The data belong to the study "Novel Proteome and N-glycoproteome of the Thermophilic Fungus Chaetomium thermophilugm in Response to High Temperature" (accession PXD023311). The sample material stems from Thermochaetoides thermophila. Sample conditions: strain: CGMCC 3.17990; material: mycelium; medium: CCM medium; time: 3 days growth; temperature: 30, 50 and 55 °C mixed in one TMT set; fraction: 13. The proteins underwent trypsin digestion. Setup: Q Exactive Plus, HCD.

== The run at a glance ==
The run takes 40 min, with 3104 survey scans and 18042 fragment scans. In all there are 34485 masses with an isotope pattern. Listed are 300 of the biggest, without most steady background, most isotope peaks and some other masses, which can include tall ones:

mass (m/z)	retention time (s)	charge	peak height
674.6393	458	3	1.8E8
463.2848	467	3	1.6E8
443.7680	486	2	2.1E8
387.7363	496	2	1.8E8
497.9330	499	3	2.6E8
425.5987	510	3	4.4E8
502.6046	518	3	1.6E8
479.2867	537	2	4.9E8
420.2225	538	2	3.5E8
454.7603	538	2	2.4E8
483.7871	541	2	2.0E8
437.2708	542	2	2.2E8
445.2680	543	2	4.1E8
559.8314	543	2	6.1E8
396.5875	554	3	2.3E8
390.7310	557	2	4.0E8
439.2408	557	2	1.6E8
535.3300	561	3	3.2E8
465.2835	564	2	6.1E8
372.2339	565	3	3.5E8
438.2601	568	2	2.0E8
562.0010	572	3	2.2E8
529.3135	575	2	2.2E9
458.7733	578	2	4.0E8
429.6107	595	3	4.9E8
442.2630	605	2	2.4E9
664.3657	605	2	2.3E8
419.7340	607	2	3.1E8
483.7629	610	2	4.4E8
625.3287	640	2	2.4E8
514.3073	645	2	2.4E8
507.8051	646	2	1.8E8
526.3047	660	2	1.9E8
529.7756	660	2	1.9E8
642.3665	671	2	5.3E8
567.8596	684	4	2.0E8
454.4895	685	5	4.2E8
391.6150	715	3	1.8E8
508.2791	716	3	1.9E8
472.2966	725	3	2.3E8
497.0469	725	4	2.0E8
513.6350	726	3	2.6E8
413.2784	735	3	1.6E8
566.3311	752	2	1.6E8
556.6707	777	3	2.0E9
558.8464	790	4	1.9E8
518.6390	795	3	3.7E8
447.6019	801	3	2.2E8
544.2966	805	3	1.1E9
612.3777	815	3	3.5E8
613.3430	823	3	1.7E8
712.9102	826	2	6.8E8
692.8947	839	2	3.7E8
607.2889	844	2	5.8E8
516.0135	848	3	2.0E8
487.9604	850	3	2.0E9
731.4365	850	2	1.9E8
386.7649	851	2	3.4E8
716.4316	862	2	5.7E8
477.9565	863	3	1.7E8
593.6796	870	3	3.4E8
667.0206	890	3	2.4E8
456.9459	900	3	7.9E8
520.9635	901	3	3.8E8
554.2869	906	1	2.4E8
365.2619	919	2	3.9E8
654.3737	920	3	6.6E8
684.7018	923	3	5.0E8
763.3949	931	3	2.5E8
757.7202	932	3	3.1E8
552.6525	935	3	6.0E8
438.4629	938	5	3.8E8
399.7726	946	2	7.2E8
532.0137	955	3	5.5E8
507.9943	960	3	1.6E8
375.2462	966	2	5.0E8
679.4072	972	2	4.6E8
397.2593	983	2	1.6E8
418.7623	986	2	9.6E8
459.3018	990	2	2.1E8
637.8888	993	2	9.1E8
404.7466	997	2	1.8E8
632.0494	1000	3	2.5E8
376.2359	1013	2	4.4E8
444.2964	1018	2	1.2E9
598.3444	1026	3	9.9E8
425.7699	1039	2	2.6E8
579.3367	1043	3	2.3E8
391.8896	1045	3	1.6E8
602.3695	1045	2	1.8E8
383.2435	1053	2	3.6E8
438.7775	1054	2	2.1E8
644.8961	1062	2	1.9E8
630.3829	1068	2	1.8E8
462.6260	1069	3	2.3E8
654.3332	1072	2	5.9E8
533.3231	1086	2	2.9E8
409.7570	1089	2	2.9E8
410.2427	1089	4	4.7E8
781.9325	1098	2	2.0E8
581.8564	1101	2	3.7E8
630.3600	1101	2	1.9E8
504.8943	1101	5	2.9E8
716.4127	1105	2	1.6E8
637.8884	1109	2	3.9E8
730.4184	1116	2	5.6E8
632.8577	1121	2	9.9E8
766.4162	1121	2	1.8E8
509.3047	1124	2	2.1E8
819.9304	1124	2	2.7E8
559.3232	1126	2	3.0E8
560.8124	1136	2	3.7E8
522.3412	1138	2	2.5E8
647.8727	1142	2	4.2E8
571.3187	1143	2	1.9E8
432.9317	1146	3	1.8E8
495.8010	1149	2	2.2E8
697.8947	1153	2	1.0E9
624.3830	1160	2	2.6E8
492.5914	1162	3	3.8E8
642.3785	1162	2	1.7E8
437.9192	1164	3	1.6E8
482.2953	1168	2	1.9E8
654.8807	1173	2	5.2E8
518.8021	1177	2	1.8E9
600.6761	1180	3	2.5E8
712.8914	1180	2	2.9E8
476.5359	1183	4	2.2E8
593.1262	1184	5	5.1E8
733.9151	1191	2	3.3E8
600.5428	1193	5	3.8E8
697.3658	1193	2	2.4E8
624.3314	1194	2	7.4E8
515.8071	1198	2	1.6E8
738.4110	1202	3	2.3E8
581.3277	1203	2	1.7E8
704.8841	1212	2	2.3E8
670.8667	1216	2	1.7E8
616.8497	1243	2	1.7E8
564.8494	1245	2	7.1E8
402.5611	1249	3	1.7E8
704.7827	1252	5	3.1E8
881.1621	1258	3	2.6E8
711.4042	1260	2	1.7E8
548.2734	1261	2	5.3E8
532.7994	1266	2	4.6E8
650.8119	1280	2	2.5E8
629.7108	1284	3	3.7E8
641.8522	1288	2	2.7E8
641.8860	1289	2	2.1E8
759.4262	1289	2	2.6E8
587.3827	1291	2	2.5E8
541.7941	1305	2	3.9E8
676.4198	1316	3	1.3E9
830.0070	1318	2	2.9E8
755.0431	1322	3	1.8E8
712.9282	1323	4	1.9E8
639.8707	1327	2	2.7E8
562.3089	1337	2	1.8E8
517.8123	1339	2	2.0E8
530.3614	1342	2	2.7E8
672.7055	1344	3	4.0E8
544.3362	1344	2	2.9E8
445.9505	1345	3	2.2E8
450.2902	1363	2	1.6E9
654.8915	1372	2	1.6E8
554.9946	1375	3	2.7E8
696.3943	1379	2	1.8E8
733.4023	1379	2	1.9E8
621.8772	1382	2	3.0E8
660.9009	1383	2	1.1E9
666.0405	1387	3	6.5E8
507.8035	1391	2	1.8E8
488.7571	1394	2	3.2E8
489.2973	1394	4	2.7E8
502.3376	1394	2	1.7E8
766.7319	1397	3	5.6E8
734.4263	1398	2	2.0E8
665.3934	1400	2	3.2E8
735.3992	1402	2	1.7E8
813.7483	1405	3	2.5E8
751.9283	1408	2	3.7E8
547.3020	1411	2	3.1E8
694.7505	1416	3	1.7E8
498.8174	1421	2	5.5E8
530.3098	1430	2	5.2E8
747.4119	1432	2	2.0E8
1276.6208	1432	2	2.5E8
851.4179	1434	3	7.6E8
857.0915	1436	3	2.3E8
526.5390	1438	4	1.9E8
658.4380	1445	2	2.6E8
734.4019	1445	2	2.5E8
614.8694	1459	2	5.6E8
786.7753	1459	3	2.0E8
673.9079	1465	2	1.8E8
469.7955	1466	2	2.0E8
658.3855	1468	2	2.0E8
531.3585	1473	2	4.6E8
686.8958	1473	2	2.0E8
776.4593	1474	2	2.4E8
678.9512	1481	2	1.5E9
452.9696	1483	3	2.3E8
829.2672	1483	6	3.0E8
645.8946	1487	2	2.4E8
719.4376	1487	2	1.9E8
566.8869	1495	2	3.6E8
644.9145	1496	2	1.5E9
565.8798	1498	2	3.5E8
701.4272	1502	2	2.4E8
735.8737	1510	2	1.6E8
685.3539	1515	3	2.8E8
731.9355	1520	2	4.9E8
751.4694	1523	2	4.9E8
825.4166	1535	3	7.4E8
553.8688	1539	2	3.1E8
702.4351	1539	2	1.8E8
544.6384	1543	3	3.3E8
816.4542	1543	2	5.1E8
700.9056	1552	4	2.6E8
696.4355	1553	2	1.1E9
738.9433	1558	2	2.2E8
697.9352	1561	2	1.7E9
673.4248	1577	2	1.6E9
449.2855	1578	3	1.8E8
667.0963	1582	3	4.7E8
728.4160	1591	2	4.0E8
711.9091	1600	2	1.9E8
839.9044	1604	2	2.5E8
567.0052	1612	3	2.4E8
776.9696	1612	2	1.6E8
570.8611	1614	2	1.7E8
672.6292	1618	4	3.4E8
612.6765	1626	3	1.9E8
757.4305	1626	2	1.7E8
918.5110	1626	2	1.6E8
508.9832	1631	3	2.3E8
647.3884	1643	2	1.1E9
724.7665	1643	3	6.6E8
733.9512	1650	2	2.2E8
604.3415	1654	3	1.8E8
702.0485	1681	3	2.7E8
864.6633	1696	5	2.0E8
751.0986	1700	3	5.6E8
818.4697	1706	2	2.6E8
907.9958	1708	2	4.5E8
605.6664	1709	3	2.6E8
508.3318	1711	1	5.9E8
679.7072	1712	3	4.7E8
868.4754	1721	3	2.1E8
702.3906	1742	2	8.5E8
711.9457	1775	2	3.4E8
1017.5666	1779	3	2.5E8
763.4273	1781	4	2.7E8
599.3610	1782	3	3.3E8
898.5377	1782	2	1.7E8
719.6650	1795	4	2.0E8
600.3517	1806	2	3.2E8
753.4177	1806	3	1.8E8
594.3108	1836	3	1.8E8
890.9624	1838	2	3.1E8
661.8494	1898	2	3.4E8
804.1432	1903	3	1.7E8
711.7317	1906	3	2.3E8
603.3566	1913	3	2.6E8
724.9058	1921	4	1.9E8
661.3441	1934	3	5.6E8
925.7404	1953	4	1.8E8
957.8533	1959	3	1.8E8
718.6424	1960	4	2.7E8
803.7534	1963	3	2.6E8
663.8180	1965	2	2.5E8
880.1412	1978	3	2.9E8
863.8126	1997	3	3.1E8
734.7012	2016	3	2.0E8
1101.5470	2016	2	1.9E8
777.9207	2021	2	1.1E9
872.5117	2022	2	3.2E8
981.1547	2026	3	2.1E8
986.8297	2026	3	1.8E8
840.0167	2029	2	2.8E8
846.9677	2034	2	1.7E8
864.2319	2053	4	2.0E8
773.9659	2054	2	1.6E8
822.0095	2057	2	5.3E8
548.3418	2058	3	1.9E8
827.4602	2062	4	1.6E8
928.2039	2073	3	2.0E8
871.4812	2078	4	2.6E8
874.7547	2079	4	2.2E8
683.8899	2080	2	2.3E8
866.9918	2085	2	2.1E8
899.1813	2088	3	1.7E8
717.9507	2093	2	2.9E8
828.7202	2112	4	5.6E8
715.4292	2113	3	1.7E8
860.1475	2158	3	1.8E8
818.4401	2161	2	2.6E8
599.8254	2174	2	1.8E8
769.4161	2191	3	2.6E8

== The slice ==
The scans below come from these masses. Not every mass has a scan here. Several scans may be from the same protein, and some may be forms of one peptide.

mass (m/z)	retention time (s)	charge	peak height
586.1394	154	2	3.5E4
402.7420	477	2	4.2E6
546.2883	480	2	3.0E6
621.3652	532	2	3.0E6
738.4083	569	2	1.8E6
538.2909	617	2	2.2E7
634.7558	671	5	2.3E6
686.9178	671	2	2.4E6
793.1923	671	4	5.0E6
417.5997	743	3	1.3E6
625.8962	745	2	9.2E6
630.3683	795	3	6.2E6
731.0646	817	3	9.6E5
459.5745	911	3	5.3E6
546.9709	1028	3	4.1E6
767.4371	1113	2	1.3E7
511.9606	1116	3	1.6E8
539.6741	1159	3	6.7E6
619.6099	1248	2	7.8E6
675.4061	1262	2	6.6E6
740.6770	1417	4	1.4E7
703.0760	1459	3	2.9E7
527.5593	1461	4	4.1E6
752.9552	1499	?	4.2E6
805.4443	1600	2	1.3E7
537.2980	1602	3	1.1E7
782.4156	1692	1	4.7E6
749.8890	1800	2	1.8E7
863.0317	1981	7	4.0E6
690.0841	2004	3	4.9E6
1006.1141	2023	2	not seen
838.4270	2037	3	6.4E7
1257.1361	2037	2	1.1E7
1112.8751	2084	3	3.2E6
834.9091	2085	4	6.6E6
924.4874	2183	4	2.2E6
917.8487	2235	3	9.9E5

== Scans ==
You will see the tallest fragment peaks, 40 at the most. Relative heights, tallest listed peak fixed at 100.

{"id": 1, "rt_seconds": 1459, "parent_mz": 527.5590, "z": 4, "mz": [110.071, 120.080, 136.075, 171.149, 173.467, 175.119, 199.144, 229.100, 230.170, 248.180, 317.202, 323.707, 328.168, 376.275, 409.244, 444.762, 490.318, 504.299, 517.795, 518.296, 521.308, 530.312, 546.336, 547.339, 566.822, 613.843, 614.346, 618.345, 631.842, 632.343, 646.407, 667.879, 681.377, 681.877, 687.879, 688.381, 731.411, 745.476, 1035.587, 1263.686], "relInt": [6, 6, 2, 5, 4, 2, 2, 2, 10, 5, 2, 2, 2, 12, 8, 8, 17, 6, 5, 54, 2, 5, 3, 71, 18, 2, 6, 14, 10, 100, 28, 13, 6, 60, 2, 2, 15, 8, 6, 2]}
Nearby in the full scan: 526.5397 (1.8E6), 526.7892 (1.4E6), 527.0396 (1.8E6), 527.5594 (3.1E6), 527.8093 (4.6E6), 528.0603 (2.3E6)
Interpretation: [TMT6plex]-DK[TMT6plex]DAFPMVVVGNK[TMT6plex]
Confidence: firm, 99%
From: Ras-like protein (CTHT_0039070, G0S3W0, Chaetomium thermophilum)
Peak labels:
120.080  imm F
171.149  int VV-CO
199.144  int VV
229.100  int PM
230.170  cleaved tag
317.202  a1
323.707  y4^2
328.168  int PMV
376.275  y1
409.244  b3^2
444.762  b4^2
490.318  y2
518.296  b5^2
530.312  y3-NH3
547.339  y3
566.822  b6^2
632.343  b7^2
646.407  y4
681.877  b8^2
731.411  b9^2
745.476  y5
1035.587  b5
1263.686  b7

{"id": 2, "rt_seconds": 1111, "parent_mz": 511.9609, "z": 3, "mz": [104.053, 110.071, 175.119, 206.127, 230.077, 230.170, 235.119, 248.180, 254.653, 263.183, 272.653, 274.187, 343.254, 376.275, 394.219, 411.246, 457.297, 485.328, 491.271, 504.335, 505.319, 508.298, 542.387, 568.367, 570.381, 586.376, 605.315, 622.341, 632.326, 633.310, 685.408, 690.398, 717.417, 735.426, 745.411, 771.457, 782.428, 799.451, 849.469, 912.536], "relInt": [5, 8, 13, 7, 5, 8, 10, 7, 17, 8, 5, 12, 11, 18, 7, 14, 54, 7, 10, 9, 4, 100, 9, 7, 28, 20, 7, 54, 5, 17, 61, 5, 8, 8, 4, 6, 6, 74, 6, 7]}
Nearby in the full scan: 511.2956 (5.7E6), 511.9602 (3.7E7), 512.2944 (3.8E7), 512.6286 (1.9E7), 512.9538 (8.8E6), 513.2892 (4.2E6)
Interpretation: [TMT6plex]-LNIDNINPHVR
Confidence: firm, 99%
From: Glutamate pyruvate transaminase (CTHT_0044020, G0S8Z8, Chaetomium thermophilum)
Peak labels:
110.071  imm H
175.119  y1
206.127  y3^2
230.077  int DN
230.170  cleaved tag
235.119  int PH
254.653  y4^2
274.187  y2
343.254  b1
394.219  y3-NH3
411.246  y3
457.297  b2
491.271  y4-NH3
508.298  y4
542.387  a3
570.381  b3
605.315  y5-NH3
622.341  y5
685.408  b4
735.426  y6
771.457  a5
782.428  b5-NH3
799.451  b5
849.469  y7
912.536  b6

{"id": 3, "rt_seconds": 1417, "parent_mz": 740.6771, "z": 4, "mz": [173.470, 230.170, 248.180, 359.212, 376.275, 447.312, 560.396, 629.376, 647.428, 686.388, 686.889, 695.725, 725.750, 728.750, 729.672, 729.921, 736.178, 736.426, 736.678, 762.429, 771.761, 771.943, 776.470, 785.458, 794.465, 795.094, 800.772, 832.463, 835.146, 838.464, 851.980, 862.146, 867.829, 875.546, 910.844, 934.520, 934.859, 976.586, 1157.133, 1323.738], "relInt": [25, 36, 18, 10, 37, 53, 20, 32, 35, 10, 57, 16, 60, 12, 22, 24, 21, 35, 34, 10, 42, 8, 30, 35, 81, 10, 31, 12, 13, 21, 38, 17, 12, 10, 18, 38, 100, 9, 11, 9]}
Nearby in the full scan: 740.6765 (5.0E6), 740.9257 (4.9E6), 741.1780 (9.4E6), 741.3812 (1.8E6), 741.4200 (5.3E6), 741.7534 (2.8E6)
Interpretation: [TMT6plex]-EVLVDK[TMT6plex]DDGIREGVTVESLAK[TMT6plex]
Confidence: firm, 99%
From: acetyl-CoA C-acyltransferase (CTHT_0042470, G0SAJ1, Chaetomium thermophilum)
Peak labels:
230.170  cleaved tag
359.212  b1
376.275  y1
447.312  y2
560.396  y3
629.376  b7^2
647.428  y4
686.889  b8^2
695.725  b15^3
725.750  y16^3
728.750  b16^3
736.178  parent-H2O^4
736.426  parent-NH3^4
736.678  parent-NH3^4 M+1
771.761  b17^3
771.943  b10^2
776.470  y5
785.458  b5
794.465  y13^2
800.772  b18^3
838.464  b19^3
851.980  y14^2
862.146  b20^3
867.829  y20^3
875.546  y6
976.586  y7
1157.133  b17^2

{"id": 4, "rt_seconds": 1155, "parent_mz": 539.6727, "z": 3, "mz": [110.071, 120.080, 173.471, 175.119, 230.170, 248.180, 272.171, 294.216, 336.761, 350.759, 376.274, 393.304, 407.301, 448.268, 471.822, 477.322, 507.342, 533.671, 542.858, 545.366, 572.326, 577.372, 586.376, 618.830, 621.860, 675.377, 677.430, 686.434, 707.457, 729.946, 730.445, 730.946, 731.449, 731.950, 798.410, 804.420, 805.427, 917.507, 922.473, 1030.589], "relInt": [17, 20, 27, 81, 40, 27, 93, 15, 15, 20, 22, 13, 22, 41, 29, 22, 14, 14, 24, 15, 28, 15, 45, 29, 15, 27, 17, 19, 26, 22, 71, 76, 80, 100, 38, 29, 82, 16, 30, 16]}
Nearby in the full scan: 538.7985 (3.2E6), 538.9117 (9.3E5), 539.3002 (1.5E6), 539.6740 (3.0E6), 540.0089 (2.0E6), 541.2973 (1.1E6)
Interpretation: [TMT6plex]-K[TMT6plex]LLEAASISAR
Confidence: firm, 99%
From: Uncharacterized protein (CTHT_0005880, G0RY93, Chaetomium thermophilum)
Peak labels:
175.119  y1
230.170  cleaved tag
294.216  b1^2
350.759  b2^2
407.301  b3^2
471.822  b4^2
507.342  b5^2
533.671  parent-H2O^3
542.858  b6^2
577.372  b7-H2O^2
586.376  b7^2
675.377  y7
677.430  b9-H2O^2
686.434  b9^2
804.420  y8
917.507  y9
1030.589  y10

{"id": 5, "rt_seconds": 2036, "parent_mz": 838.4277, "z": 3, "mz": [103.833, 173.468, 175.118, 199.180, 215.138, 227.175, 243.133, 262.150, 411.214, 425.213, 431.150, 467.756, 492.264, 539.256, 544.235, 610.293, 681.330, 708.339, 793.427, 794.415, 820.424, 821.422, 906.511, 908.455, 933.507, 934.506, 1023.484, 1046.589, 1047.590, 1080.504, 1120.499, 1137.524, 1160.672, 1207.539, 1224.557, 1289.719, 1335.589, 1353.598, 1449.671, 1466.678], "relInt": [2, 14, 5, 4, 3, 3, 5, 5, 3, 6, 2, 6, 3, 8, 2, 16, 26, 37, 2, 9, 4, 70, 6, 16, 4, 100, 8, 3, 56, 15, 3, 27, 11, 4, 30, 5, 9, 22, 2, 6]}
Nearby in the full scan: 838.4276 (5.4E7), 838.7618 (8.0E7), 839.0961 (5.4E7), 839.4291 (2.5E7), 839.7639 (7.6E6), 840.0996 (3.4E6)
Interpretation: [TMT6plex]-FDTDLLLIESGGDNLAANYSR
Confidence: firm, 99%
From: Urease accessory protein ureG-like protein (CTHT_0002190, G0RZ97, Chaetomium thermophilum)
Peak labels:
175.118  y1
199.180  int LL-CO
215.138  int IE-CO
227.175  int LL
243.133  int IE
262.150  y2
425.213  y3
492.264  b2
539.256  y4
610.293  y5
681.330  y6
708.339  b4
793.427  a5
794.415  y7
821.422  b5
906.511  a6
908.455  y8
934.506  b6
1023.484  y9
1047.590  b7
1080.504  y10
1120.499  y11-NH3
1137.524  y11
1160.672  b8
1207.539  y12-NH3
1224.557  y12
1289.719  b9
1335.589  y13-H2O
1353.598  y13
1466.678  y14

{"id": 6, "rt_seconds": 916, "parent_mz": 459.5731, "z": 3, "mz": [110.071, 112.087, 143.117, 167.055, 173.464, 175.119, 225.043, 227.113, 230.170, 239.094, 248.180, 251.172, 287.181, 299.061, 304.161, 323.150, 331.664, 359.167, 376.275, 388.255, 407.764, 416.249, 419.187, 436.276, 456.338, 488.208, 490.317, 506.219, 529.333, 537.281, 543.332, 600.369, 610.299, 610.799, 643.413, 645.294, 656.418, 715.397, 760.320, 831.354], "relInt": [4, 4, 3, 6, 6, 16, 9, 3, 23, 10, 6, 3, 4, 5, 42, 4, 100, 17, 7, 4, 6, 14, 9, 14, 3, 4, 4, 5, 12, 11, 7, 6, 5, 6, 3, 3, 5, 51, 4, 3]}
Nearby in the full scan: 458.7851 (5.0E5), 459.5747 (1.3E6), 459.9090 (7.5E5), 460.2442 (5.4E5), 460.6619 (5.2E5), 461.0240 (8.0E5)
Interpretation: [TMT6plex]-WLADSRDER
Confidence: firm, 99%
From: Succinate dehydrogenase [ubiquinone] iron-sulfur subunit, mitochondrial (CTHT_0054850, G0SBU7, Chaetomium thermophilum)
Peak labels:
112.087  imm R-NH3
175.119  y1
230.170  cleaved tag
304.161  y2
323.150  y5-NH3^2
331.664  y5^2
359.167  int DSR
388.255  a1
416.249  b1
419.187  y3
488.208  int SRDE
529.333  b2
537.281  b7^2
600.369  b3
645.294  y5-NH3
715.397  b4
760.320  y6-NH3
831.354  y7-NH3

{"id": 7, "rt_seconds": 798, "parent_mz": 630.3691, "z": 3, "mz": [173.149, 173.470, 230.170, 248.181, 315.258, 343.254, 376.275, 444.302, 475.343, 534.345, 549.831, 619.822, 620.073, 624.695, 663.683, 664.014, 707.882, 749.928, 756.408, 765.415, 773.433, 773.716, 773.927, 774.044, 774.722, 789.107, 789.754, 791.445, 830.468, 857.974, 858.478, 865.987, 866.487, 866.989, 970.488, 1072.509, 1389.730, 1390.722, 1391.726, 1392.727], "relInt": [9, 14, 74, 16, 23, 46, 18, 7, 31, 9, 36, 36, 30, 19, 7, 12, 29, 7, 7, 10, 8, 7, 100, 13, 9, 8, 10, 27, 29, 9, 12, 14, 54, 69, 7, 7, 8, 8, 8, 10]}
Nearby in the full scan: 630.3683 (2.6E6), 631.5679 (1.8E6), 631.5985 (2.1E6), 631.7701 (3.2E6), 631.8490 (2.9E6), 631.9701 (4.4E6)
Interpretation: [TMT6plex]-IPK[TMT6plex]ED[Carbamidomethyl]NSDVK[TMT6plex]
Confidence: speculative, 20%
Lower-ranked matches: [TMT6plex]-IPK[TMT6plex]E[Carbamidomethyl]DNSDVK[TMT6plex] (speculative, 20%)
Too few site-determining ions to place the modification firmly.
From: Succinate dehydrogenase [ubiquinone] iron-sulfur subunit, mitochondrial (CTHT_0054850, G0SBU7, Chaetomium thermophilum), if the peptide is right
Peak labels, assuming the first:
230.170  cleaved tag
315.258  a1
343.254  b1
376.275  y1
475.343  y2
549.831  b5^2
624.695  parent-NH3^3
707.882  b8^2
756.408  int PK[TMT6plex]ED[Carbamidomethyl]
765.415  y9-NH3^2
773.433  y5-H2O
773.927  y9^2
791.445  y5

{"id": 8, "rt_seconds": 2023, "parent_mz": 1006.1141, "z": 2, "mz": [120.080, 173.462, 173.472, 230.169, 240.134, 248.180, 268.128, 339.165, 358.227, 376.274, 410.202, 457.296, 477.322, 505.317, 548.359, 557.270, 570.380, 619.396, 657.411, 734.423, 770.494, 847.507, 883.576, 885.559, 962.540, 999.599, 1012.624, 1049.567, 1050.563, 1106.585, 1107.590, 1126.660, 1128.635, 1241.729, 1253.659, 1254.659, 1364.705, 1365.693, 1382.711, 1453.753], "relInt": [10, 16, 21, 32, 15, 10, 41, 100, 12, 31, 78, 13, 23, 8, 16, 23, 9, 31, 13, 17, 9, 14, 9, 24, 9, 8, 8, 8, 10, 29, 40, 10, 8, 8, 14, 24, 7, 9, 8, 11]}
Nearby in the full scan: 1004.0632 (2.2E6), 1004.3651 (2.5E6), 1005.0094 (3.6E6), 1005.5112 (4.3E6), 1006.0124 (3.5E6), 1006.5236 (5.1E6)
Interpretation: [TMT6plex]-QVLSILENPGLLEK[TMT6plex]
Confidence: firm, 99%
From: Glutamate pyruvate transaminase (CTHT_0044020, G0S8Z8, Chaetomium thermophilum)
Peak labels:
230.169  cleaved tag
358.227  b1
376.274  y1
457.296  b2
505.317  y2
570.380  b3
657.411  b4
770.494  b5
883.576  b6
885.559  y6
999.599  y7
1012.624  b7
1126.660  b8
1128.635  y8
1241.729  y9

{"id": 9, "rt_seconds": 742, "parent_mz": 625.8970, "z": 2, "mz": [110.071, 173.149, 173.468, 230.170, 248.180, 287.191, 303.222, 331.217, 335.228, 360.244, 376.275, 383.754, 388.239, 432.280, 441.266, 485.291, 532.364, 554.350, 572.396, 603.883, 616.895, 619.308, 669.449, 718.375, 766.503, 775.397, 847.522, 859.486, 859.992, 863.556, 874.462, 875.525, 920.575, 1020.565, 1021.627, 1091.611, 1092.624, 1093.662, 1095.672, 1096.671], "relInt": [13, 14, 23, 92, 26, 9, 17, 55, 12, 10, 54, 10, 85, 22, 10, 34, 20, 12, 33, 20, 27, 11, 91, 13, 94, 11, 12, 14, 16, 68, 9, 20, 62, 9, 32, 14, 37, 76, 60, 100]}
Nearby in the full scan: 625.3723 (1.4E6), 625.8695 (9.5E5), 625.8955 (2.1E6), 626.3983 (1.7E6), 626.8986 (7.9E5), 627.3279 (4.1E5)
Interpretation: [TMT6plex]-TGPPPPVK[TMT6plex]
Confidence: firm, 99%
From: Actin cytoskeleton-regulatory complex protein SLA1 (CTHT_0003190, G0RZJ6, Chaetomium thermophilum)
Peak labels:
230.170  cleaved tag
303.222  a1
331.217  b1
335.228  y4^2
360.244  a2
376.275  y1
383.754  y5^2
388.239  b2
432.280  y6^2
485.291  b3
572.396  y3
616.895  parent-H2O^2
669.449  y4
766.503  y5
847.522  a7
863.556  y6
875.525  b7
920.575  y7

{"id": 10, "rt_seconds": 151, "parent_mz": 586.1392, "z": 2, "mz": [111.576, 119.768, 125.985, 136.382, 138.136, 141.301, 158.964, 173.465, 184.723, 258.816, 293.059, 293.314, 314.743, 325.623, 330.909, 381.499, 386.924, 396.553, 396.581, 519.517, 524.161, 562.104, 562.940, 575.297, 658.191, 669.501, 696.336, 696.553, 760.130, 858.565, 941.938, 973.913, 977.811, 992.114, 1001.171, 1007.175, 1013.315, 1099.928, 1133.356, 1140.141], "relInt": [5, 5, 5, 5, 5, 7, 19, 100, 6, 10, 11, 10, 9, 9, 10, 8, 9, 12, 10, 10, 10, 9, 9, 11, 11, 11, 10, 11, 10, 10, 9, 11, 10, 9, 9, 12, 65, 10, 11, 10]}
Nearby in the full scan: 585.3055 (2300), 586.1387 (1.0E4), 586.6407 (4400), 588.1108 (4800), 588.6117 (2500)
Interpretation: no reliable match

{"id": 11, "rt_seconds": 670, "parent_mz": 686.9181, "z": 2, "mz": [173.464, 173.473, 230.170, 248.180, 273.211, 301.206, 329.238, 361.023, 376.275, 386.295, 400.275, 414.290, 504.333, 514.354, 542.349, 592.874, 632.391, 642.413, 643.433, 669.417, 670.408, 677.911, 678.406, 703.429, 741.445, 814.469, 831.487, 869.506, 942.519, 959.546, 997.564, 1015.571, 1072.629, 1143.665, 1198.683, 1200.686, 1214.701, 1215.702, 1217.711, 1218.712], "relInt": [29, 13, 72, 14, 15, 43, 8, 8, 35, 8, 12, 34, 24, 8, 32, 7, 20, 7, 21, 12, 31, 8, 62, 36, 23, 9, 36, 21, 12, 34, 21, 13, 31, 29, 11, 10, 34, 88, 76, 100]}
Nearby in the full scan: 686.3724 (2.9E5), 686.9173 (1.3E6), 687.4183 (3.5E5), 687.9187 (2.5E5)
Interpretation: [TMT6plex]-ALQQAQQK[TMT6plex]
Confidence: firm, 99%
From: Actin cytoskeleton-regulatory complex protein SLA1 (CTHT_0003190, G0RZJ6, Chaetomium thermophilum)
Peak labels:
230.170  cleaved tag
273.211  a1
301.206  b1
376.275  y1
386.295  a2
414.290  b2
504.333  y2
514.354  a3
542.349  b3
632.391  y3
642.413  a4
670.408  b4
677.911  parent-H2O^2
678.406  parent-NH3^2
703.429  y4
741.445  b5
831.487  y5
869.506  b6
942.519  y6-NH3
959.546  y6
997.564  b7
1072.629  y7

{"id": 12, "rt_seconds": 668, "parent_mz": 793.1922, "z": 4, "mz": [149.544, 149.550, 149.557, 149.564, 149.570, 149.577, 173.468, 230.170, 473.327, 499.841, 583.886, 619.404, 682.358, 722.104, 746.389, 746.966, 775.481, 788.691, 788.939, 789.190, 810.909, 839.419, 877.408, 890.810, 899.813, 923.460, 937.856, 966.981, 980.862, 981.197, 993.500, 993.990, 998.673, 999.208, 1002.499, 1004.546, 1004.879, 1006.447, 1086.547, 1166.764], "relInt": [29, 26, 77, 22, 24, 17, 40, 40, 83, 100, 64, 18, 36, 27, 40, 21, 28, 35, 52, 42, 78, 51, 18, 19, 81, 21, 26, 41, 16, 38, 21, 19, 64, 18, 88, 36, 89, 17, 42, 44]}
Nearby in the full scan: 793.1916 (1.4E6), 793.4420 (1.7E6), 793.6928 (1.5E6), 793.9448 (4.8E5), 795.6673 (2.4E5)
Interpretation: [TMT6plex]-ESSGSAEEK[TMT6plex]QEGPASAPAPAK[TMT6plex]PK[TMT6plex]
Confidence: firm, 99%
From: Actin cytoskeleton-regulatory complex protein SLA1 (CTHT_0003190, G0RZJ6, Chaetomium thermophilum)
Peak labels:
230.170  cleaved tag
473.327  y2
499.841  y5^2
583.886  y7^2
619.404  y8^2
682.358  b9^2
722.104  y15^3
746.389  b10^2
746.966  y11^2
775.481  y12^2
788.691  parent-H2O^4
788.939  parent-NH3^4
789.190  parent-NH3^4 M+1
810.909  b11^2
839.419  b12^2
877.408  b7
899.813  b21^3
923.460  b14^2
937.856  y22^3
966.981  b15^2
993.500  b16-H2O^2
993.990  b16-NH3^2
998.673  y5
1002.499  b16^2
1006.447  b8
1086.547  b18^2
1166.764  y7

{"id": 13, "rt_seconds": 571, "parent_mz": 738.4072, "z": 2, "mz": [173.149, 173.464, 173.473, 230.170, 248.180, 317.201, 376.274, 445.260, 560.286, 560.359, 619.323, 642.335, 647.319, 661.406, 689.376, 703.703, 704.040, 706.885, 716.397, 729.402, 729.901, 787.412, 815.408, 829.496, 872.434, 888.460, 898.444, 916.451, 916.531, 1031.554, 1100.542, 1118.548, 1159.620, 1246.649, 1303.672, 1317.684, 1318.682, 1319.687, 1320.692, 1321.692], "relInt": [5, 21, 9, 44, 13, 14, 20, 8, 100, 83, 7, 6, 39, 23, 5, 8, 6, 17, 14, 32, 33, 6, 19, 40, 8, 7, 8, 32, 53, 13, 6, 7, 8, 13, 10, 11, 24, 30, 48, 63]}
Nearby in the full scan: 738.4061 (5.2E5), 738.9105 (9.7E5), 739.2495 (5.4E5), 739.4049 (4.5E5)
Interpretation: [TMT6plex]-SQDSPATPSK[TMT6plex]
Confidence: firm, 99%
From: tRNA-intron lyase (CTHT_0069270, G0SHA1, Chaetomium thermophilum)
Peak labels:
230.170  cleaved tag
317.201  b1
376.274  y1
445.260  b2
560.286  b3
560.359  y3
619.323  a4
647.319  b4
661.406  y4
729.402  parent-H2O^2
729.901  parent-NH3^2
787.412  a6
815.408  b6
829.496  y6
888.460  a7
898.444  b7-H2O
916.451  b7
916.531  y7
1031.554  y8
1100.542  b9
1159.620  y9

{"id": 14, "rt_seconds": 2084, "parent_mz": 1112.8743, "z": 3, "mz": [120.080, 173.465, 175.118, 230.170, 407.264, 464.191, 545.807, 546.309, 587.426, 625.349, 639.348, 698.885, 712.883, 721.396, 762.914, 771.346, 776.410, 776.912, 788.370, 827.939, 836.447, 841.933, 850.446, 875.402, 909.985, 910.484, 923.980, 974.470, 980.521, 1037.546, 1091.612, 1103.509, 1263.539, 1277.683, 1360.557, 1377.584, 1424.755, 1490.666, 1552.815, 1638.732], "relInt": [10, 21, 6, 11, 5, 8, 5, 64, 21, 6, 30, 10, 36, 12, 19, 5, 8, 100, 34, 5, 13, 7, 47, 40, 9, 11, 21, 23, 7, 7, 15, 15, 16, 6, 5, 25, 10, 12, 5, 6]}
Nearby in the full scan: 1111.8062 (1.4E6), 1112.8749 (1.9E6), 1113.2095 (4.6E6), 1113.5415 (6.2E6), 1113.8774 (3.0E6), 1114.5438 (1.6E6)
Interpretation: [TMT6plex]-K[TMT6plex]PEYDWFQFFLNC[Carbamidomethyl]EVSPNLC[Carbamidomethyl]ER
Confidence: firm, 99%
From: Actin cytoskeleton-regulatory complex protein SLA1 (CTHT_0003190, G0RZJ6, Chaetomium thermophilum)
Peak labels:
120.080  imm F
175.118  y1
230.170  cleaved tag
407.264  b3^2
464.191  y3
546.309  b5^2
587.426  b1
639.348  b6^2
712.883  b7^2
771.346  y6-NH3
776.912  b8^2
788.370  y6
841.933  b9-NH3^2
850.446  b9^2
875.402  y7
923.980  b10^2
974.470  y8
980.521  b11^2
1037.546  b12^2
1091.612  b5
1103.509  y9
1263.539  y10
1277.683  b6
1360.557  y11-NH3
1377.584  y11
1424.755  b7
1490.666  y12
1552.815  b8

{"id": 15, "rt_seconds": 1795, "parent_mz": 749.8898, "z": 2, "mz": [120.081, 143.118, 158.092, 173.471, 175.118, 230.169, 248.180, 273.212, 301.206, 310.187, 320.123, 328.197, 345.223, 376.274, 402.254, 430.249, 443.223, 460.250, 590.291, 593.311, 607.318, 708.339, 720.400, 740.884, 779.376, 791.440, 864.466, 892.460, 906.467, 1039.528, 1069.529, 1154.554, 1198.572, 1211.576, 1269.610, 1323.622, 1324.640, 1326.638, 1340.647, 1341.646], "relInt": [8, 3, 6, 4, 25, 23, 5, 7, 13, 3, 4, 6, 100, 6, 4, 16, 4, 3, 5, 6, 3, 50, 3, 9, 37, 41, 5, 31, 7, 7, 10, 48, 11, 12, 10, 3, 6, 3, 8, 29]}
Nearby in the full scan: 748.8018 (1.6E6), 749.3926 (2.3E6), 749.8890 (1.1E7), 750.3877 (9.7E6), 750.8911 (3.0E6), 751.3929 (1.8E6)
Interpretation: [TMT6plex]-AEYDAIFN[Deamidated]GLR
Confidence: firm, 99%
From: Glutamate pyruvate transaminase (CTHT_0044020, G0S8Z8, Chaetomium thermophilum)
Peak labels:
120.081  imm F
158.092  y1-NH3
175.118  y1
230.169  cleaved tag
273.212  a1
301.206  b1
320.123  int FN[Deamidated]G
328.197  y3-NH3
345.223  y3
402.254  a2
430.249  b2
443.223  y4-NH3
460.250  y4
590.291  y5-NH3
593.311  b3
607.318  y5
708.339  b4
720.400  y6
740.884  parent-H2O^2
779.376  b5
791.440  y7
864.466  a6
892.460  b6
906.467  y8
1039.528  b7
1069.529  y9
1154.554  b8
1198.572  y10
1211.576  b9

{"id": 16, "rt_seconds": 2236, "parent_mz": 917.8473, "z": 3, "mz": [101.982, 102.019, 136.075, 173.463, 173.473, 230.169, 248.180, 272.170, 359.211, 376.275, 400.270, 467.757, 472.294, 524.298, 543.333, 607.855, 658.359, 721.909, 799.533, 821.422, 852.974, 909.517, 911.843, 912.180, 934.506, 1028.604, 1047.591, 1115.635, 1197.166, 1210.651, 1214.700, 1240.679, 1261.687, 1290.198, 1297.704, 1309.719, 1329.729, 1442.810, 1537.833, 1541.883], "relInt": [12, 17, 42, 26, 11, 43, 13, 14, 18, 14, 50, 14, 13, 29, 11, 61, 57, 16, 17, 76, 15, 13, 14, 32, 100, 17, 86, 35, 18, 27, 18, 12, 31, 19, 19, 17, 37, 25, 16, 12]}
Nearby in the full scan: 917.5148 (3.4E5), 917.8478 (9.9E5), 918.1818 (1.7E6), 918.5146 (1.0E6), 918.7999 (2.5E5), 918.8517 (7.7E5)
Interpretation: unassigned

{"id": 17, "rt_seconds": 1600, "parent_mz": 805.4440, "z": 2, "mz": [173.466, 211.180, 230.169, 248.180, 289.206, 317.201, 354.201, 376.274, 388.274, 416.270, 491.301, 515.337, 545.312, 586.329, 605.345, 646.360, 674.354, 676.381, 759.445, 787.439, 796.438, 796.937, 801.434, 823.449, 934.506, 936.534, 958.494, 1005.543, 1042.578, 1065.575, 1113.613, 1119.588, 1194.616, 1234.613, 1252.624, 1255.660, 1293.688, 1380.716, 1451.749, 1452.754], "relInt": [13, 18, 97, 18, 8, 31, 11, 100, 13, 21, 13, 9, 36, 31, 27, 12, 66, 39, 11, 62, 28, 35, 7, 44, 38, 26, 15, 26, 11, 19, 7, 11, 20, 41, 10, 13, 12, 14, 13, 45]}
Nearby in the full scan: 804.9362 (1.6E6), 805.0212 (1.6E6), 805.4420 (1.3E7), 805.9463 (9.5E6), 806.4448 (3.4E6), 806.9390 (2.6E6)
Interpretation: [TMT6plex]-SVEELFANDK[TMT6plex]
Confidence: firm, 99%
From: DUF431 domain-containing protein (CTHT_0063250, G0SEC4, Chaetomium thermophilum)
Peak labels:
230.169  cleaved tag
289.206  a1
317.201  b1
376.274  y1
388.274  a2
416.270  b2
491.301  y2
545.312  b3
605.345  y3
646.360  a4
674.354  b4
676.381  y4
759.445  a5
787.439  b5
796.438  parent-H2O^2
796.937  parent-NH3^2
823.449  y5
934.506  b6
936.534  y6
1005.543  b7
1065.575  y7
1119.588  b8
1194.616  y8
1234.613  b9
1293.688  y9

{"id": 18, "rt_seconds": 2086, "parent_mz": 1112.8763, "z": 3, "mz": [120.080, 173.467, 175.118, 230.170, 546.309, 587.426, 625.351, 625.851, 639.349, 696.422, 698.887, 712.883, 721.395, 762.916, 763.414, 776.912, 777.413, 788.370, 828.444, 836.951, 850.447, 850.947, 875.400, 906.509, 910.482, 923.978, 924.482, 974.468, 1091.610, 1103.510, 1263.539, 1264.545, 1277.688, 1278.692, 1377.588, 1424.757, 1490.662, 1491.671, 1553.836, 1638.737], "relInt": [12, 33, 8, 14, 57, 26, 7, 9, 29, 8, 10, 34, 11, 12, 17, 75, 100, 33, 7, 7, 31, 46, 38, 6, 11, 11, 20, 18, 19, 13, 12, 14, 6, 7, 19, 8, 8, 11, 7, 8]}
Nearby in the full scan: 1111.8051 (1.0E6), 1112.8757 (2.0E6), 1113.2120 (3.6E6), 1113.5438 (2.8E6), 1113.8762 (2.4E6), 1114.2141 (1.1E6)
The same precursor as scan 14 and at about the same time. The peaks in common include scan 14's y1, y6, y7, y8, y9, y10, y11 and y12.
Interpretation: [TMT6plex]-K[TMT6plex]PEYDWFQFFLNC[Carbamidomethyl]EVSPNLC[Carbamidomethyl]ER
Confidence: firm, 99%
From: Actin cytoskeleton-regulatory complex protein SLA1 (CTHT_0003190, G0RZJ6, Chaetomium thermophilum)
Peak labels:
120.080  imm F
175.118  y1
230.170  cleaved tag
546.309  b5^2
587.426  b1
639.349  b6^2
712.883  b7^2
776.912  b8^2
777.413  b8^2 M+1
788.370  y6
850.447  b9^2
850.947  b9^2 M+1
875.400  y7
923.978  b10^2
924.482  b10^2 M+1
974.468  y8
1091.610  b5
1103.510  y9
1263.539  y10
1264.545  y10 M+1
1277.688  b6
1278.692  b6 M+1
1377.588  y11
1424.757  b7
1490.662  y12
1491.671  y12 M+1

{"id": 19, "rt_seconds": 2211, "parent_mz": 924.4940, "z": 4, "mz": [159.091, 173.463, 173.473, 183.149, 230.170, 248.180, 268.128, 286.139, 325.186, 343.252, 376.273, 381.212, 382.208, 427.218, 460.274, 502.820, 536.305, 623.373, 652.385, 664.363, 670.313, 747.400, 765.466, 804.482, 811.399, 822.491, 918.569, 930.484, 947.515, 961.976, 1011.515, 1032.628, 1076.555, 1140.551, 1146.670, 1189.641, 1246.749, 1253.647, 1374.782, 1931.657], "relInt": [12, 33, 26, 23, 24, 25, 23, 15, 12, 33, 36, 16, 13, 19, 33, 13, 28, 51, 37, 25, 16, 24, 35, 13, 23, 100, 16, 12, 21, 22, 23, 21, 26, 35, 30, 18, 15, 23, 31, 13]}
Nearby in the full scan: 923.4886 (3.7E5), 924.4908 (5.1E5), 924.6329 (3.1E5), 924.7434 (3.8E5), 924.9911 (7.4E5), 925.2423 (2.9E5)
Interpretation: [TMT6plex]-IPPDLGPINVEPTSIPTLDGWIESLM[Oxidation]QC[Carbamidomethyl]K[TMT6plex]
Confidence: firm, 99%
From: Serine/threonine-protein phosphatase (CTHT_0034640, G0S6E6, Chaetomium thermophilum)
Peak labels:
159.091  imm W
230.170  cleaved tag
286.139  int DLG
325.186  int PIN
343.252  b1
376.273  y1
382.208  int GPIN
427.218  int VEPT
536.305  y2
652.385  b4
664.363  y3
670.313  int PTLDGW
747.400  y4-CH4SO
765.466  b5
804.482  b6-H2O
811.399  y4
822.491  b6
947.515  y6-CH4SO
961.976  y14^2
1011.515  y6
1032.628  b8
1076.555  y7-CH4SO
1140.551  y7
1146.670  b9
1189.641  y8-CH4SO
1253.647  y8
1374.782  b11

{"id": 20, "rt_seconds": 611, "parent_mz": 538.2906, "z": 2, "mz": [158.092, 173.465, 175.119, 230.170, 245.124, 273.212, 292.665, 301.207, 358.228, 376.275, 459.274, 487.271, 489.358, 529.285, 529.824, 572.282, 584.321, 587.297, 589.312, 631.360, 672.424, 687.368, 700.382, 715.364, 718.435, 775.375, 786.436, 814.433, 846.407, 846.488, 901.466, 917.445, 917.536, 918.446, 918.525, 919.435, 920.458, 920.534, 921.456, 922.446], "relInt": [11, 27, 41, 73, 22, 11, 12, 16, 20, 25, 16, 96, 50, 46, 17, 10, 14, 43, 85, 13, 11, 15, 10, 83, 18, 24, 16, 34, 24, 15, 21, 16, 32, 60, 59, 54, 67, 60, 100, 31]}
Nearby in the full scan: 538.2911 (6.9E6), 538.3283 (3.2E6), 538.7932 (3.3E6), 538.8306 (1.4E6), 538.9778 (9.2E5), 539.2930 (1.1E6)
Interpretation: [TMT6plex]-AGEPMVSR
Confidence: firm, 99%
From: Serine/threonine-protein phosphatase (CTHT_0034640, G0S6E6, Chaetomium thermophilum)
Peak labels:
158.092  y1-NH3
175.119  y1
230.170  cleaved tag
245.124  y2-NH3
273.212  a1
301.207  b1
358.228  b2
459.274  a3
487.271  b3
529.285  parent-H2O^2
572.282  y5-NH3
584.321  b4
589.312  y5
687.368  a5
715.364  b5
775.375  y7
786.436  a6
814.433  b6
901.466  b7

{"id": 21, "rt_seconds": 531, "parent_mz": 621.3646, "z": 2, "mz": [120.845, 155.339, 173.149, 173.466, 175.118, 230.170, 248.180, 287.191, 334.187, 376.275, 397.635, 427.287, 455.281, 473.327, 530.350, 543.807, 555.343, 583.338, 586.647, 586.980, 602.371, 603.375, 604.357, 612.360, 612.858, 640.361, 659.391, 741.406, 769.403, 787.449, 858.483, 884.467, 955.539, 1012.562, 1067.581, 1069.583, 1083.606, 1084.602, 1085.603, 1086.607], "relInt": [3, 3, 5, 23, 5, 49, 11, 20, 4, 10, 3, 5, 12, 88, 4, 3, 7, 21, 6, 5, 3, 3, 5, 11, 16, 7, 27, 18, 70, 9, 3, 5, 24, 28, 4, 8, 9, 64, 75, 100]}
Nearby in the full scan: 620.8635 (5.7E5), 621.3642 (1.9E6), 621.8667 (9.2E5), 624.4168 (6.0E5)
Interpretation: [TMT6plex]-GPAQGEPK[TMT6plex]
Confidence: firm, 99%
From: Ribosomal protein S15-like protein (CTHT_0006540, G0RYF8, Chaetomium thermophilum)
Peak labels:
230.170  cleaved tag
287.191  b1
376.275  y1
427.287  a3
455.281  b3
473.327  y2
555.343  a4
583.338  b4
602.371  y3
612.360  parent-H2O^2
612.858  parent-H2O^2 M+1
640.361  b5
659.391  y4
741.406  a6
769.403  b6
787.449  y5
858.483  y6
955.539  y7

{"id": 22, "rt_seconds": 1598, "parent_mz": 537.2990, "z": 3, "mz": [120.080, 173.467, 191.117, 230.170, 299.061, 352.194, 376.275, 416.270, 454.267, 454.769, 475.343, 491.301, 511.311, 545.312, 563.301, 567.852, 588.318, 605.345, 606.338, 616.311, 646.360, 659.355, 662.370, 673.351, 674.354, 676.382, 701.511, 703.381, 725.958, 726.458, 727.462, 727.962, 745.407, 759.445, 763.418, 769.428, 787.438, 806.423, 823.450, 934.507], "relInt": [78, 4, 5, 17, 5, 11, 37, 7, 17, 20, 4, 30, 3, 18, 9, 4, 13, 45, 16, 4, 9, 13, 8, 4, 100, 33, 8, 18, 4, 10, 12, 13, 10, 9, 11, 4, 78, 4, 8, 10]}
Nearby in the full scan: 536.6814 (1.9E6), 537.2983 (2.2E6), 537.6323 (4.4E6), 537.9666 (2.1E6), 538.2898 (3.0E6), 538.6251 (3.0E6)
The same neutral mass as scan 17, in a different charge state and at about the same time. The peaks in common include that scan's b4, b5, b6, y1, y2, y3, y4 and y5.
Interpretation: [TMT6plex]-SVEELFANDK[TMT6plex]
Confidence: firm, 99%
From: DUF431 domain-containing protein (CTHT_0063250, G0SEC4, Chaetomium thermophilum)
Peak labels:
120.080  imm F
230.170  cleaved tag
376.275  y1
416.270  b2
491.301  y2
545.312  b3
588.318  y3-NH3
605.345  y3
646.360  a4
659.355  y4-NH3
674.354  b4
676.382  y4
759.445  a5
769.428  b5-H2O
787.438  b5
806.423  y5-NH3
823.450  y5
934.507  b6

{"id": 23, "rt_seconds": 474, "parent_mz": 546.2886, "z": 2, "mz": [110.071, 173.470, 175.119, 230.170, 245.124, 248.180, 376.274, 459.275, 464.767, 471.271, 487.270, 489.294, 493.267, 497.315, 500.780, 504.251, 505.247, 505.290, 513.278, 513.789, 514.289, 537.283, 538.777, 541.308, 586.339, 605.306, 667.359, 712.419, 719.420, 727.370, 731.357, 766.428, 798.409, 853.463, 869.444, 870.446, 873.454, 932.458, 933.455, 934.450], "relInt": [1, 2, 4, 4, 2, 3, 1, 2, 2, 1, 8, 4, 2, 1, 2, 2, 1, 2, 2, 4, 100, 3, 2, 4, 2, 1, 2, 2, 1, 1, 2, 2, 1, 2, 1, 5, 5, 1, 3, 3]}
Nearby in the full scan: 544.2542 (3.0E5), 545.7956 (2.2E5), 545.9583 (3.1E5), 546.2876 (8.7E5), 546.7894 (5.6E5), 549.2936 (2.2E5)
Relative to scan 20, this peptide measures about 16.00 Da heavier. Recurring here: that scan's b3 and y1. Moved by the same mass: scan 20's b5 to 731.357, y5 to 605.306.
Interpretation: [TMT6plex]-AGEPM[Oxidation]VSR
Confidence: good, 90%
From: Serine/threonine-protein phosphatase (CTHT_0034640, G0S6E6, Chaetomium thermophilum)
Peak labels:
175.119  y1
230.170  cleaved tag
245.124  y2-NH3
459.275  a3
487.270  b3
514.289  parent-CH4SO^2
537.283  parent-H2O^2
541.308  y5-CH4SO
605.306  y5
667.359  b5-CH4SO
727.370  y7-CH4SO
731.357  b5
766.428  b6-CH4SO
853.463  b7-CH4SO

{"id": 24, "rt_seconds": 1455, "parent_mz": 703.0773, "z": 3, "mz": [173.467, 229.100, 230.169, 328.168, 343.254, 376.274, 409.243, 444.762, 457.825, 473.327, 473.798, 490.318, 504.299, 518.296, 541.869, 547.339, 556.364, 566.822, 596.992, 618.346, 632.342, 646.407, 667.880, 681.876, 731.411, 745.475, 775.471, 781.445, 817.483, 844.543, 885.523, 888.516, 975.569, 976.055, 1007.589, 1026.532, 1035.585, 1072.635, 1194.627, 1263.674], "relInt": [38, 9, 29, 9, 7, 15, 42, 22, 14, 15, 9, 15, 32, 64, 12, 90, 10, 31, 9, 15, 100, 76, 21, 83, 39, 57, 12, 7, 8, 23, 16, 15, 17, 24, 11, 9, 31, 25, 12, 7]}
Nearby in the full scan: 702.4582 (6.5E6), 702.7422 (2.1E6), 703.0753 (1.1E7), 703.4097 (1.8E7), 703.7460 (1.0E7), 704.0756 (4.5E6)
The same neutral mass as scan 1, in a different charge state and at about the same time. Shared peaks include scan 1's b7^2, b8^2, b9^2, y1, y2, y3, y4 and y5.
Interpretation: [TMT6plex]-DK[TMT6plex]DAFPMVVVGNK[TMT6plex]
Confidence: firm, 99%
From: Ras-like protein (CTHT_0039070, G0S3W0, Chaetomium thermophilum)
Peak labels:
229.100  int PM
230.169  cleaved tag
328.168  int PMV
376.274  y1
409.243  b3^2
444.762  b4^2
490.318  y2
518.296  b5^2
547.339  y3
566.822  b6^2
632.342  b7^2
646.407  y4
681.876  b8^2
731.411  b9^2
745.475  y5
817.483  b3
844.543  y6
888.516  b4
1007.589  a5
1035.585  b5
1072.635  y8
1263.674  b7

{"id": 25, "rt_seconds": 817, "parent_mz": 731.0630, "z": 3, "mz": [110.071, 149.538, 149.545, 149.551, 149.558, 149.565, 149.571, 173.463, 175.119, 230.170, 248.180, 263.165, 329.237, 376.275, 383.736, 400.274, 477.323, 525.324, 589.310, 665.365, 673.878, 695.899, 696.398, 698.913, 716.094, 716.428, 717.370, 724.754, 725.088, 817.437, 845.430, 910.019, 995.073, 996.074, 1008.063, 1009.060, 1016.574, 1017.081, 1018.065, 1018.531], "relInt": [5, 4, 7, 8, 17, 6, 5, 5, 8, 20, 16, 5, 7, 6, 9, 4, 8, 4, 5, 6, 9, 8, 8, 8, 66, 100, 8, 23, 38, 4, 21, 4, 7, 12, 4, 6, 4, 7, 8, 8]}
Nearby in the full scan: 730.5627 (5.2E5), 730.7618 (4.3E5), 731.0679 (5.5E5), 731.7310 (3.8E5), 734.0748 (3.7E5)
Interpretation: [TMT6plex]-ANSSQQPPASLDQLPPRR
Confidence: good, 90%
From: Actin cytoskeleton-regulatory complex protein SLA1 (CTHT_0003190, G0RZJ6, Chaetomium thermophilum)
Peak labels:
175.119  y1
230.170  cleaved tag
263.165  y4^2
383.736  y6^2
525.324  y4
589.310  b4
665.365  y12-NH3^2
673.878  y12^2
717.370  b5
817.437  a6
845.430  b6

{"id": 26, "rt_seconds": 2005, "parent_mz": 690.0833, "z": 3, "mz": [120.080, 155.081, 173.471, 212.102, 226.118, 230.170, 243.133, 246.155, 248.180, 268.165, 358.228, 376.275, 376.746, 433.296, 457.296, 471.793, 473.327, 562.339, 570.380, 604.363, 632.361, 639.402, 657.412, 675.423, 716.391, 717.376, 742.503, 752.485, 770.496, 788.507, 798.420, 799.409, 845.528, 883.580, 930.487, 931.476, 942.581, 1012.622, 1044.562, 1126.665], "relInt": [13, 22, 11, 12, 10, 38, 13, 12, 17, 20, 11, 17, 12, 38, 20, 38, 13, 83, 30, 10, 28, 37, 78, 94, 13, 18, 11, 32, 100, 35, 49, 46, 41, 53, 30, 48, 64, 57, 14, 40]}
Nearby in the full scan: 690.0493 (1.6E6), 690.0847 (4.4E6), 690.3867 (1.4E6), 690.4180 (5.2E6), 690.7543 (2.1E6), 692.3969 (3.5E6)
Relative to scan 8, the neutral mass is about 57.01 Da heavier. Shared peaks include scan 8's b2, b3, b4, b5, b6, b7, b8 and y1. Moved by the same mass: scan 8's y2 to 562.339, y6 to 942.581.
Interpretation: [TMT6plex]-QVLSILENPGLLE[Carbamidomethyl]K[TMT6plex]
Confidence: good, 90%
From: Glutamate pyruvate transaminase (CTHT_0044020, G0S8Z8, Chaetomium thermophilum)
Peak labels:
155.081  int PG
212.102  int NP
230.170  cleaved tag
243.133  int LE
268.165  int PGL
358.228  b1
376.275  y1
457.296  b2
471.793  y6^2
562.339  y2
570.380  b3
639.402  b4-H2O
657.412  b4
675.423  y3
742.503  a5
752.485  b5-H2O
770.496  b5
788.507  y4
845.528  y5
883.580  b6
942.581  y6
1012.622  b7
1126.665  b8

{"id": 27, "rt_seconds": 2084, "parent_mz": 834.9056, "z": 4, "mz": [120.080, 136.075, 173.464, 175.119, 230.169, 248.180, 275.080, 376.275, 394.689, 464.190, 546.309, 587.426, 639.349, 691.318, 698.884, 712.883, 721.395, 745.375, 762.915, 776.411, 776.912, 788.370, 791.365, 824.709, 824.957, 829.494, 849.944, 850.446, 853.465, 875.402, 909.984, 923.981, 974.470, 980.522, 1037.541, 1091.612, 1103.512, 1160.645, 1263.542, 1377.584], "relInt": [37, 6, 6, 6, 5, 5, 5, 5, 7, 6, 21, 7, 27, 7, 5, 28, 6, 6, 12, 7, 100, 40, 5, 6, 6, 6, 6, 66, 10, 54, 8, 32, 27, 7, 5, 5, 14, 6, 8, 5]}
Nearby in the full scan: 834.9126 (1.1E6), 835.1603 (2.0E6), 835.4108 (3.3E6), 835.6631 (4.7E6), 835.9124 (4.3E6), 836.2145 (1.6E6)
The same neutral mass as scan 14, in a different charge state and at about the same time. Recurring here: scan 14's y1, y3, y6, y7, y8, y9, y10 and y11.
Interpretation: [TMT6plex]-K[TMT6plex]PEYDWFQFFLNC[Carbamidomethyl]EVSPNLC[Carbamidomethyl]ER
Confidence: firm, 99%
From: Actin cytoskeleton-regulatory complex protein SLA1 (CTHT_0003190, G0RZJ6, Chaetomium thermophilum)
Peak labels:
120.080  imm F
136.075  imm Y
175.119  y1
230.169  cleaved tag
275.080  int NC[Carbamidomethyl]
394.689  y6^2
464.190  y3
546.309  b5^2
587.426  b1
639.349  b6^2
691.318  y5
712.883  b7^2
776.912  b8^2
788.370  y6
850.446  b9^2
875.402  y7
923.981  b10^2
974.470  y8
980.522  b11^2
1037.541  b12^2
1091.612  b5
1103.512  y9
1263.542  y10
1377.584  y11

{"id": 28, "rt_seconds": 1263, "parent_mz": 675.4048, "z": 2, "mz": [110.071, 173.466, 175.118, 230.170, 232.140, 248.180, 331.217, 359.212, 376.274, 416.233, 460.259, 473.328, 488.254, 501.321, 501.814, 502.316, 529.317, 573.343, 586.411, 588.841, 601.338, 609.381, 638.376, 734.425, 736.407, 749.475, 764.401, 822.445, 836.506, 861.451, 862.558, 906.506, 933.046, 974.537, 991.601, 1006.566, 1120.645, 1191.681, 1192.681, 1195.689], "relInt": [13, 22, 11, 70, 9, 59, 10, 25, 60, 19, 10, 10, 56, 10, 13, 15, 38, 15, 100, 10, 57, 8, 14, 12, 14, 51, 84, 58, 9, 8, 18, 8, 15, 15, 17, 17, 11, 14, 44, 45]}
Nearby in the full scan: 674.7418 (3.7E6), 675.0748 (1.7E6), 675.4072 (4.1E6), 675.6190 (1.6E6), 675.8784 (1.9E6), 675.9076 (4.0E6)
Interpretation: [TMT6plex]-EEIYPIK[TMT6plex]
Confidence: firm, 99%
From: acetyl-CoA C-acyltransferase (CTHT_0042470, G0SAJ1, Chaetomium thermophilum)
Peak labels:
230.170  cleaved tag
331.217  a1
359.212  b1
376.274  y1
460.259  a2
488.254  b2
573.343  a3
586.411  y3
601.338  b3
736.407  a4
749.475  y4
764.401  b4
861.451  b5
862.558  y5
974.537  b6
991.601  y6

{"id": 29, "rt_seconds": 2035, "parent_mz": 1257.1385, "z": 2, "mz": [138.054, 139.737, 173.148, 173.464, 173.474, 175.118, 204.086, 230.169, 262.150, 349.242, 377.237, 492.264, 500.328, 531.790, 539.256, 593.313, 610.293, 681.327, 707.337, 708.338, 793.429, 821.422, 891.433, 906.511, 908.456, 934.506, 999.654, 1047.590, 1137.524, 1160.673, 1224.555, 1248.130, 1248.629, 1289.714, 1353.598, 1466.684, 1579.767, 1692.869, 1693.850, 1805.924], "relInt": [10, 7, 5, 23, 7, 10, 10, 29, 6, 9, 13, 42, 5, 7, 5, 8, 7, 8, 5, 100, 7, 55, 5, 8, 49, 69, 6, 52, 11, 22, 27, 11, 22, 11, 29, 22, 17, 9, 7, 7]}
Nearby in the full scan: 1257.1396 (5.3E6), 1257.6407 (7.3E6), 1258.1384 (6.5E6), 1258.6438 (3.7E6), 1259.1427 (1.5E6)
The same neutral mass as scan 5, in a different charge state and at about the same time. Recurring here: scan 5's y4, y5, y6, y8, y11, y12, y13 and y14.
Interpretation: [TMT6plex]-FDTDLLLIESGGDNLAANYSR
Confidence: firm, 99%
From: Urease accessory protein ureG-like protein (CTHT_0002190, G0RZ97, Chaetomium thermophilum)
Peak labels:
175.118  y1
230.169  cleaved tag
262.150  y2
349.242  a1
377.237  b1
492.264  b2
539.256  y4
593.313  b3
610.293  y5
681.327  y6
708.338  b4
793.429  a5
821.422  b5
891.433  y8-NH3
906.511  a6
908.456  y8
934.506  b6
1047.590  b7
1137.524  y11
1160.673  b8
1224.555  y12
1248.130  parent-H2O^2
1248.629  parent-NH3^2
1289.714  b9
1353.598  y13
1466.684  y14
1579.767  y15
1805.924  y17

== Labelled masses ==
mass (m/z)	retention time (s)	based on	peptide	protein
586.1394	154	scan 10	unknown	-
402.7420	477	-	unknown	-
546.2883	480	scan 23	[TMT6plex]-AGEPM[Oxidation]VSR	Serine/threonine-protein phosphatase (G0S6E6)
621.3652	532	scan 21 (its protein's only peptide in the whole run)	[TMT6plex]-GPAQGEPK[TMT6plex]	Ribosomal protein S15-like protein (G0RYF8) (rests on one peptide)
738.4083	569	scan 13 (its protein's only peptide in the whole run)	[TMT6plex]-SQDSPATPSK[TMT6plex]	tRNA-intron lyase (G0SHA1) (rests on one peptide)
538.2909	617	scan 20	[TMT6plex]-AGEPMVSR	Serine/threonine-protein phosphatase (G0S6E6)
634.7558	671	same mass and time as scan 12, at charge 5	[TMT6plex]-ESSGSAEEK[TMT6plex]QEGPASAPAPAK[TMT6plex]PK[TMT6plex]	Actin cytoskeleton-regulatory complex protein SLA1 (G0RZJ6)
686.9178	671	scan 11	[TMT6plex]-ALQQAQQK[TMT6plex]	Actin cytoskeleton-regulatory complex protein SLA1 (G0RZJ6)
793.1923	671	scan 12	[TMT6plex]-ESSGSAEEK[TMT6plex]QEGPASAPAPAK[TMT6plex]PK[TMT6plex]	Actin cytoskeleton-regulatory complex protein SLA1 (G0RZJ6)
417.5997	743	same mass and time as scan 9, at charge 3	[TMT6plex]-TGPPPPVK[TMT6plex]	Actin cytoskeleton-regulatory complex protein SLA1 (G0RZJ6)
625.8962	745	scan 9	[TMT6plex]-TGPPPPVK[TMT6plex]	Actin cytoskeleton-regulatory complex protein SLA1 (G0RZJ6)
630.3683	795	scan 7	[TMT6plex]-IPK[TMT6plex]ED[Carbamidomethyl]NSDVK[TMT6plex] (only a guess)	Succinate dehydrogenase [ubiquinone] iron-sulfur subunit, mitochondrial (G0SBU7), if the peptide is right
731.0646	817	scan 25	[TMT6plex]-ANSSQQPPASLDQLPPRR	Actin cytoskeleton-regulatory complex protein SLA1 (G0RZJ6)
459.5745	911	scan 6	[TMT6plex]-WLADSRDER	Succinate dehydrogenase [ubiquinone] iron-sulfur subunit, mitochondrial (G0SBU7)
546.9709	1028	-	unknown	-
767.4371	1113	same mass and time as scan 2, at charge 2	[TMT6plex]-LNIDNINPHVR	Glutamate pyruvate transaminase (G0S8Z8)
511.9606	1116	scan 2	[TMT6plex]-LNIDNINPHVR	Glutamate pyruvate transaminase (G0S8Z8)
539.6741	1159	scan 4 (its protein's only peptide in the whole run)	[TMT6plex]-K[TMT6plex]LLEAASISAR	Uncharacterized protein (G0RY93) (rests on one peptide)
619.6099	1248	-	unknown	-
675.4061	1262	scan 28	[TMT6plex]-EEIYPIK[TMT6plex]	acetyl-CoA C-acyltransferase (G0SAJ1)
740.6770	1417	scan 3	[TMT6plex]-EVLVDK[TMT6plex]DDGIREGVTVESLAK[TMT6plex]	acetyl-CoA C-acyltransferase (G0SAJ1)
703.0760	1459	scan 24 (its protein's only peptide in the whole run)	[TMT6plex]-DK[TMT6plex]DAFPMVVVGNK[TMT6plex]	Ras-like protein (G0S3W0) (rests on one peptide)
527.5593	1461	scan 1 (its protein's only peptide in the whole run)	[TMT6plex]-DK[TMT6plex]DAFPMVVVGNK[TMT6plex]	Ras-like protein (G0S3W0) (rests on one peptide)
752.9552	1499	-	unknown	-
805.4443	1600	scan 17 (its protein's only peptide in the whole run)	[TMT6plex]-SVEELFANDK[TMT6plex]	DUF431 domain-containing protein (G0SEC4) (rests on one peptide)
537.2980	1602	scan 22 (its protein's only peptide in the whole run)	[TMT6plex]-SVEELFANDK[TMT6plex]	DUF431 domain-containing protein (G0SEC4) (rests on one peptide)
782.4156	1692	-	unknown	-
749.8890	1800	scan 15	[TMT6plex]-AEYDAIFN[Deamidated]GLR	Glutamate pyruvate transaminase (G0S8Z8)
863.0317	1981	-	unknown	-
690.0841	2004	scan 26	[TMT6plex]-QVLSILENPGLLE[Carbamidomethyl]K[TMT6plex]	Glutamate pyruvate transaminase (G0S8Z8)
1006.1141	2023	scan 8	[TMT6plex]-QVLSILENPGLLEK[TMT6plex]	Glutamate pyruvate transaminase (G0S8Z8)
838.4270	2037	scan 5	[TMT6plex]-FDTDLLLIESGGDNLAANYSR	Urease accessory protein ureG-like protein (G0RZ97)
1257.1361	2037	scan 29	[TMT6plex]-FDTDLLLIESGGDNLAANYSR	Urease accessory protein ureG-like protein (G0RZ97)
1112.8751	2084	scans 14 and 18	[TMT6plex]-K[TMT6plex]PEYDWFQFFLNC[Carbamidomethyl]EVSPNLC[Carbamidomethyl]ER	Actin cytoskeleton-regulatory complex protein SLA1 (G0RZJ6)
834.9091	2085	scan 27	[TMT6plex]-K[TMT6plex]PEYDWFQFFLNC[Carbamidomethyl]EVSPNLC[Carbamidomethyl]ER	Actin cytoskeleton-regulatory complex protein SLA1 (G0RZJ6)
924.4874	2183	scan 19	[TMT6plex]-IPPDLGPINVEPTSIPTLDGWIESLM[Oxidation]QC[Carbamidomethyl]K[TMT6plex]	Serine/threonine-protein phosphatase (G0S6E6)
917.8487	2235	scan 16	unknown	-

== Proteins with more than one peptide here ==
- Scans 2, 8, 15 and 26: 3 peptides of Glutamate pyruvate transaminase (CTHT_0044020, G0S8Z8, Chaetomium thermophilum). These scans cover residues 11-21, 75-88 and 371-381 of its 488 residues.
- Scans 3 and 28: 2 peptides of acetyl-CoA C-acyltransferase (CTHT_0042470, G0SAJ1, Chaetomium thermophilum). These scans cover residues 218-224 and 237-257 of its 419 residues.
- Scans 9, 11, 12, 14, 18, 25 and 27: 5 peptides of Actin cytoskeleton-regulatory complex protein SLA1 (CTHT_0003190, G0RZJ6, Chaetomium thermophilum). These scans cover residues 220-237, 685-706, 799-829 and 1225-1232 of its 1265 residues.
- Scans 19, 20 and 23: 2 peptides of Serine/threonine-protein phosphatase (CTHT_0034640, G0S6E6, Chaetomium thermophilum). These scans cover residues 13-41 and 315-322 of its 329 residues.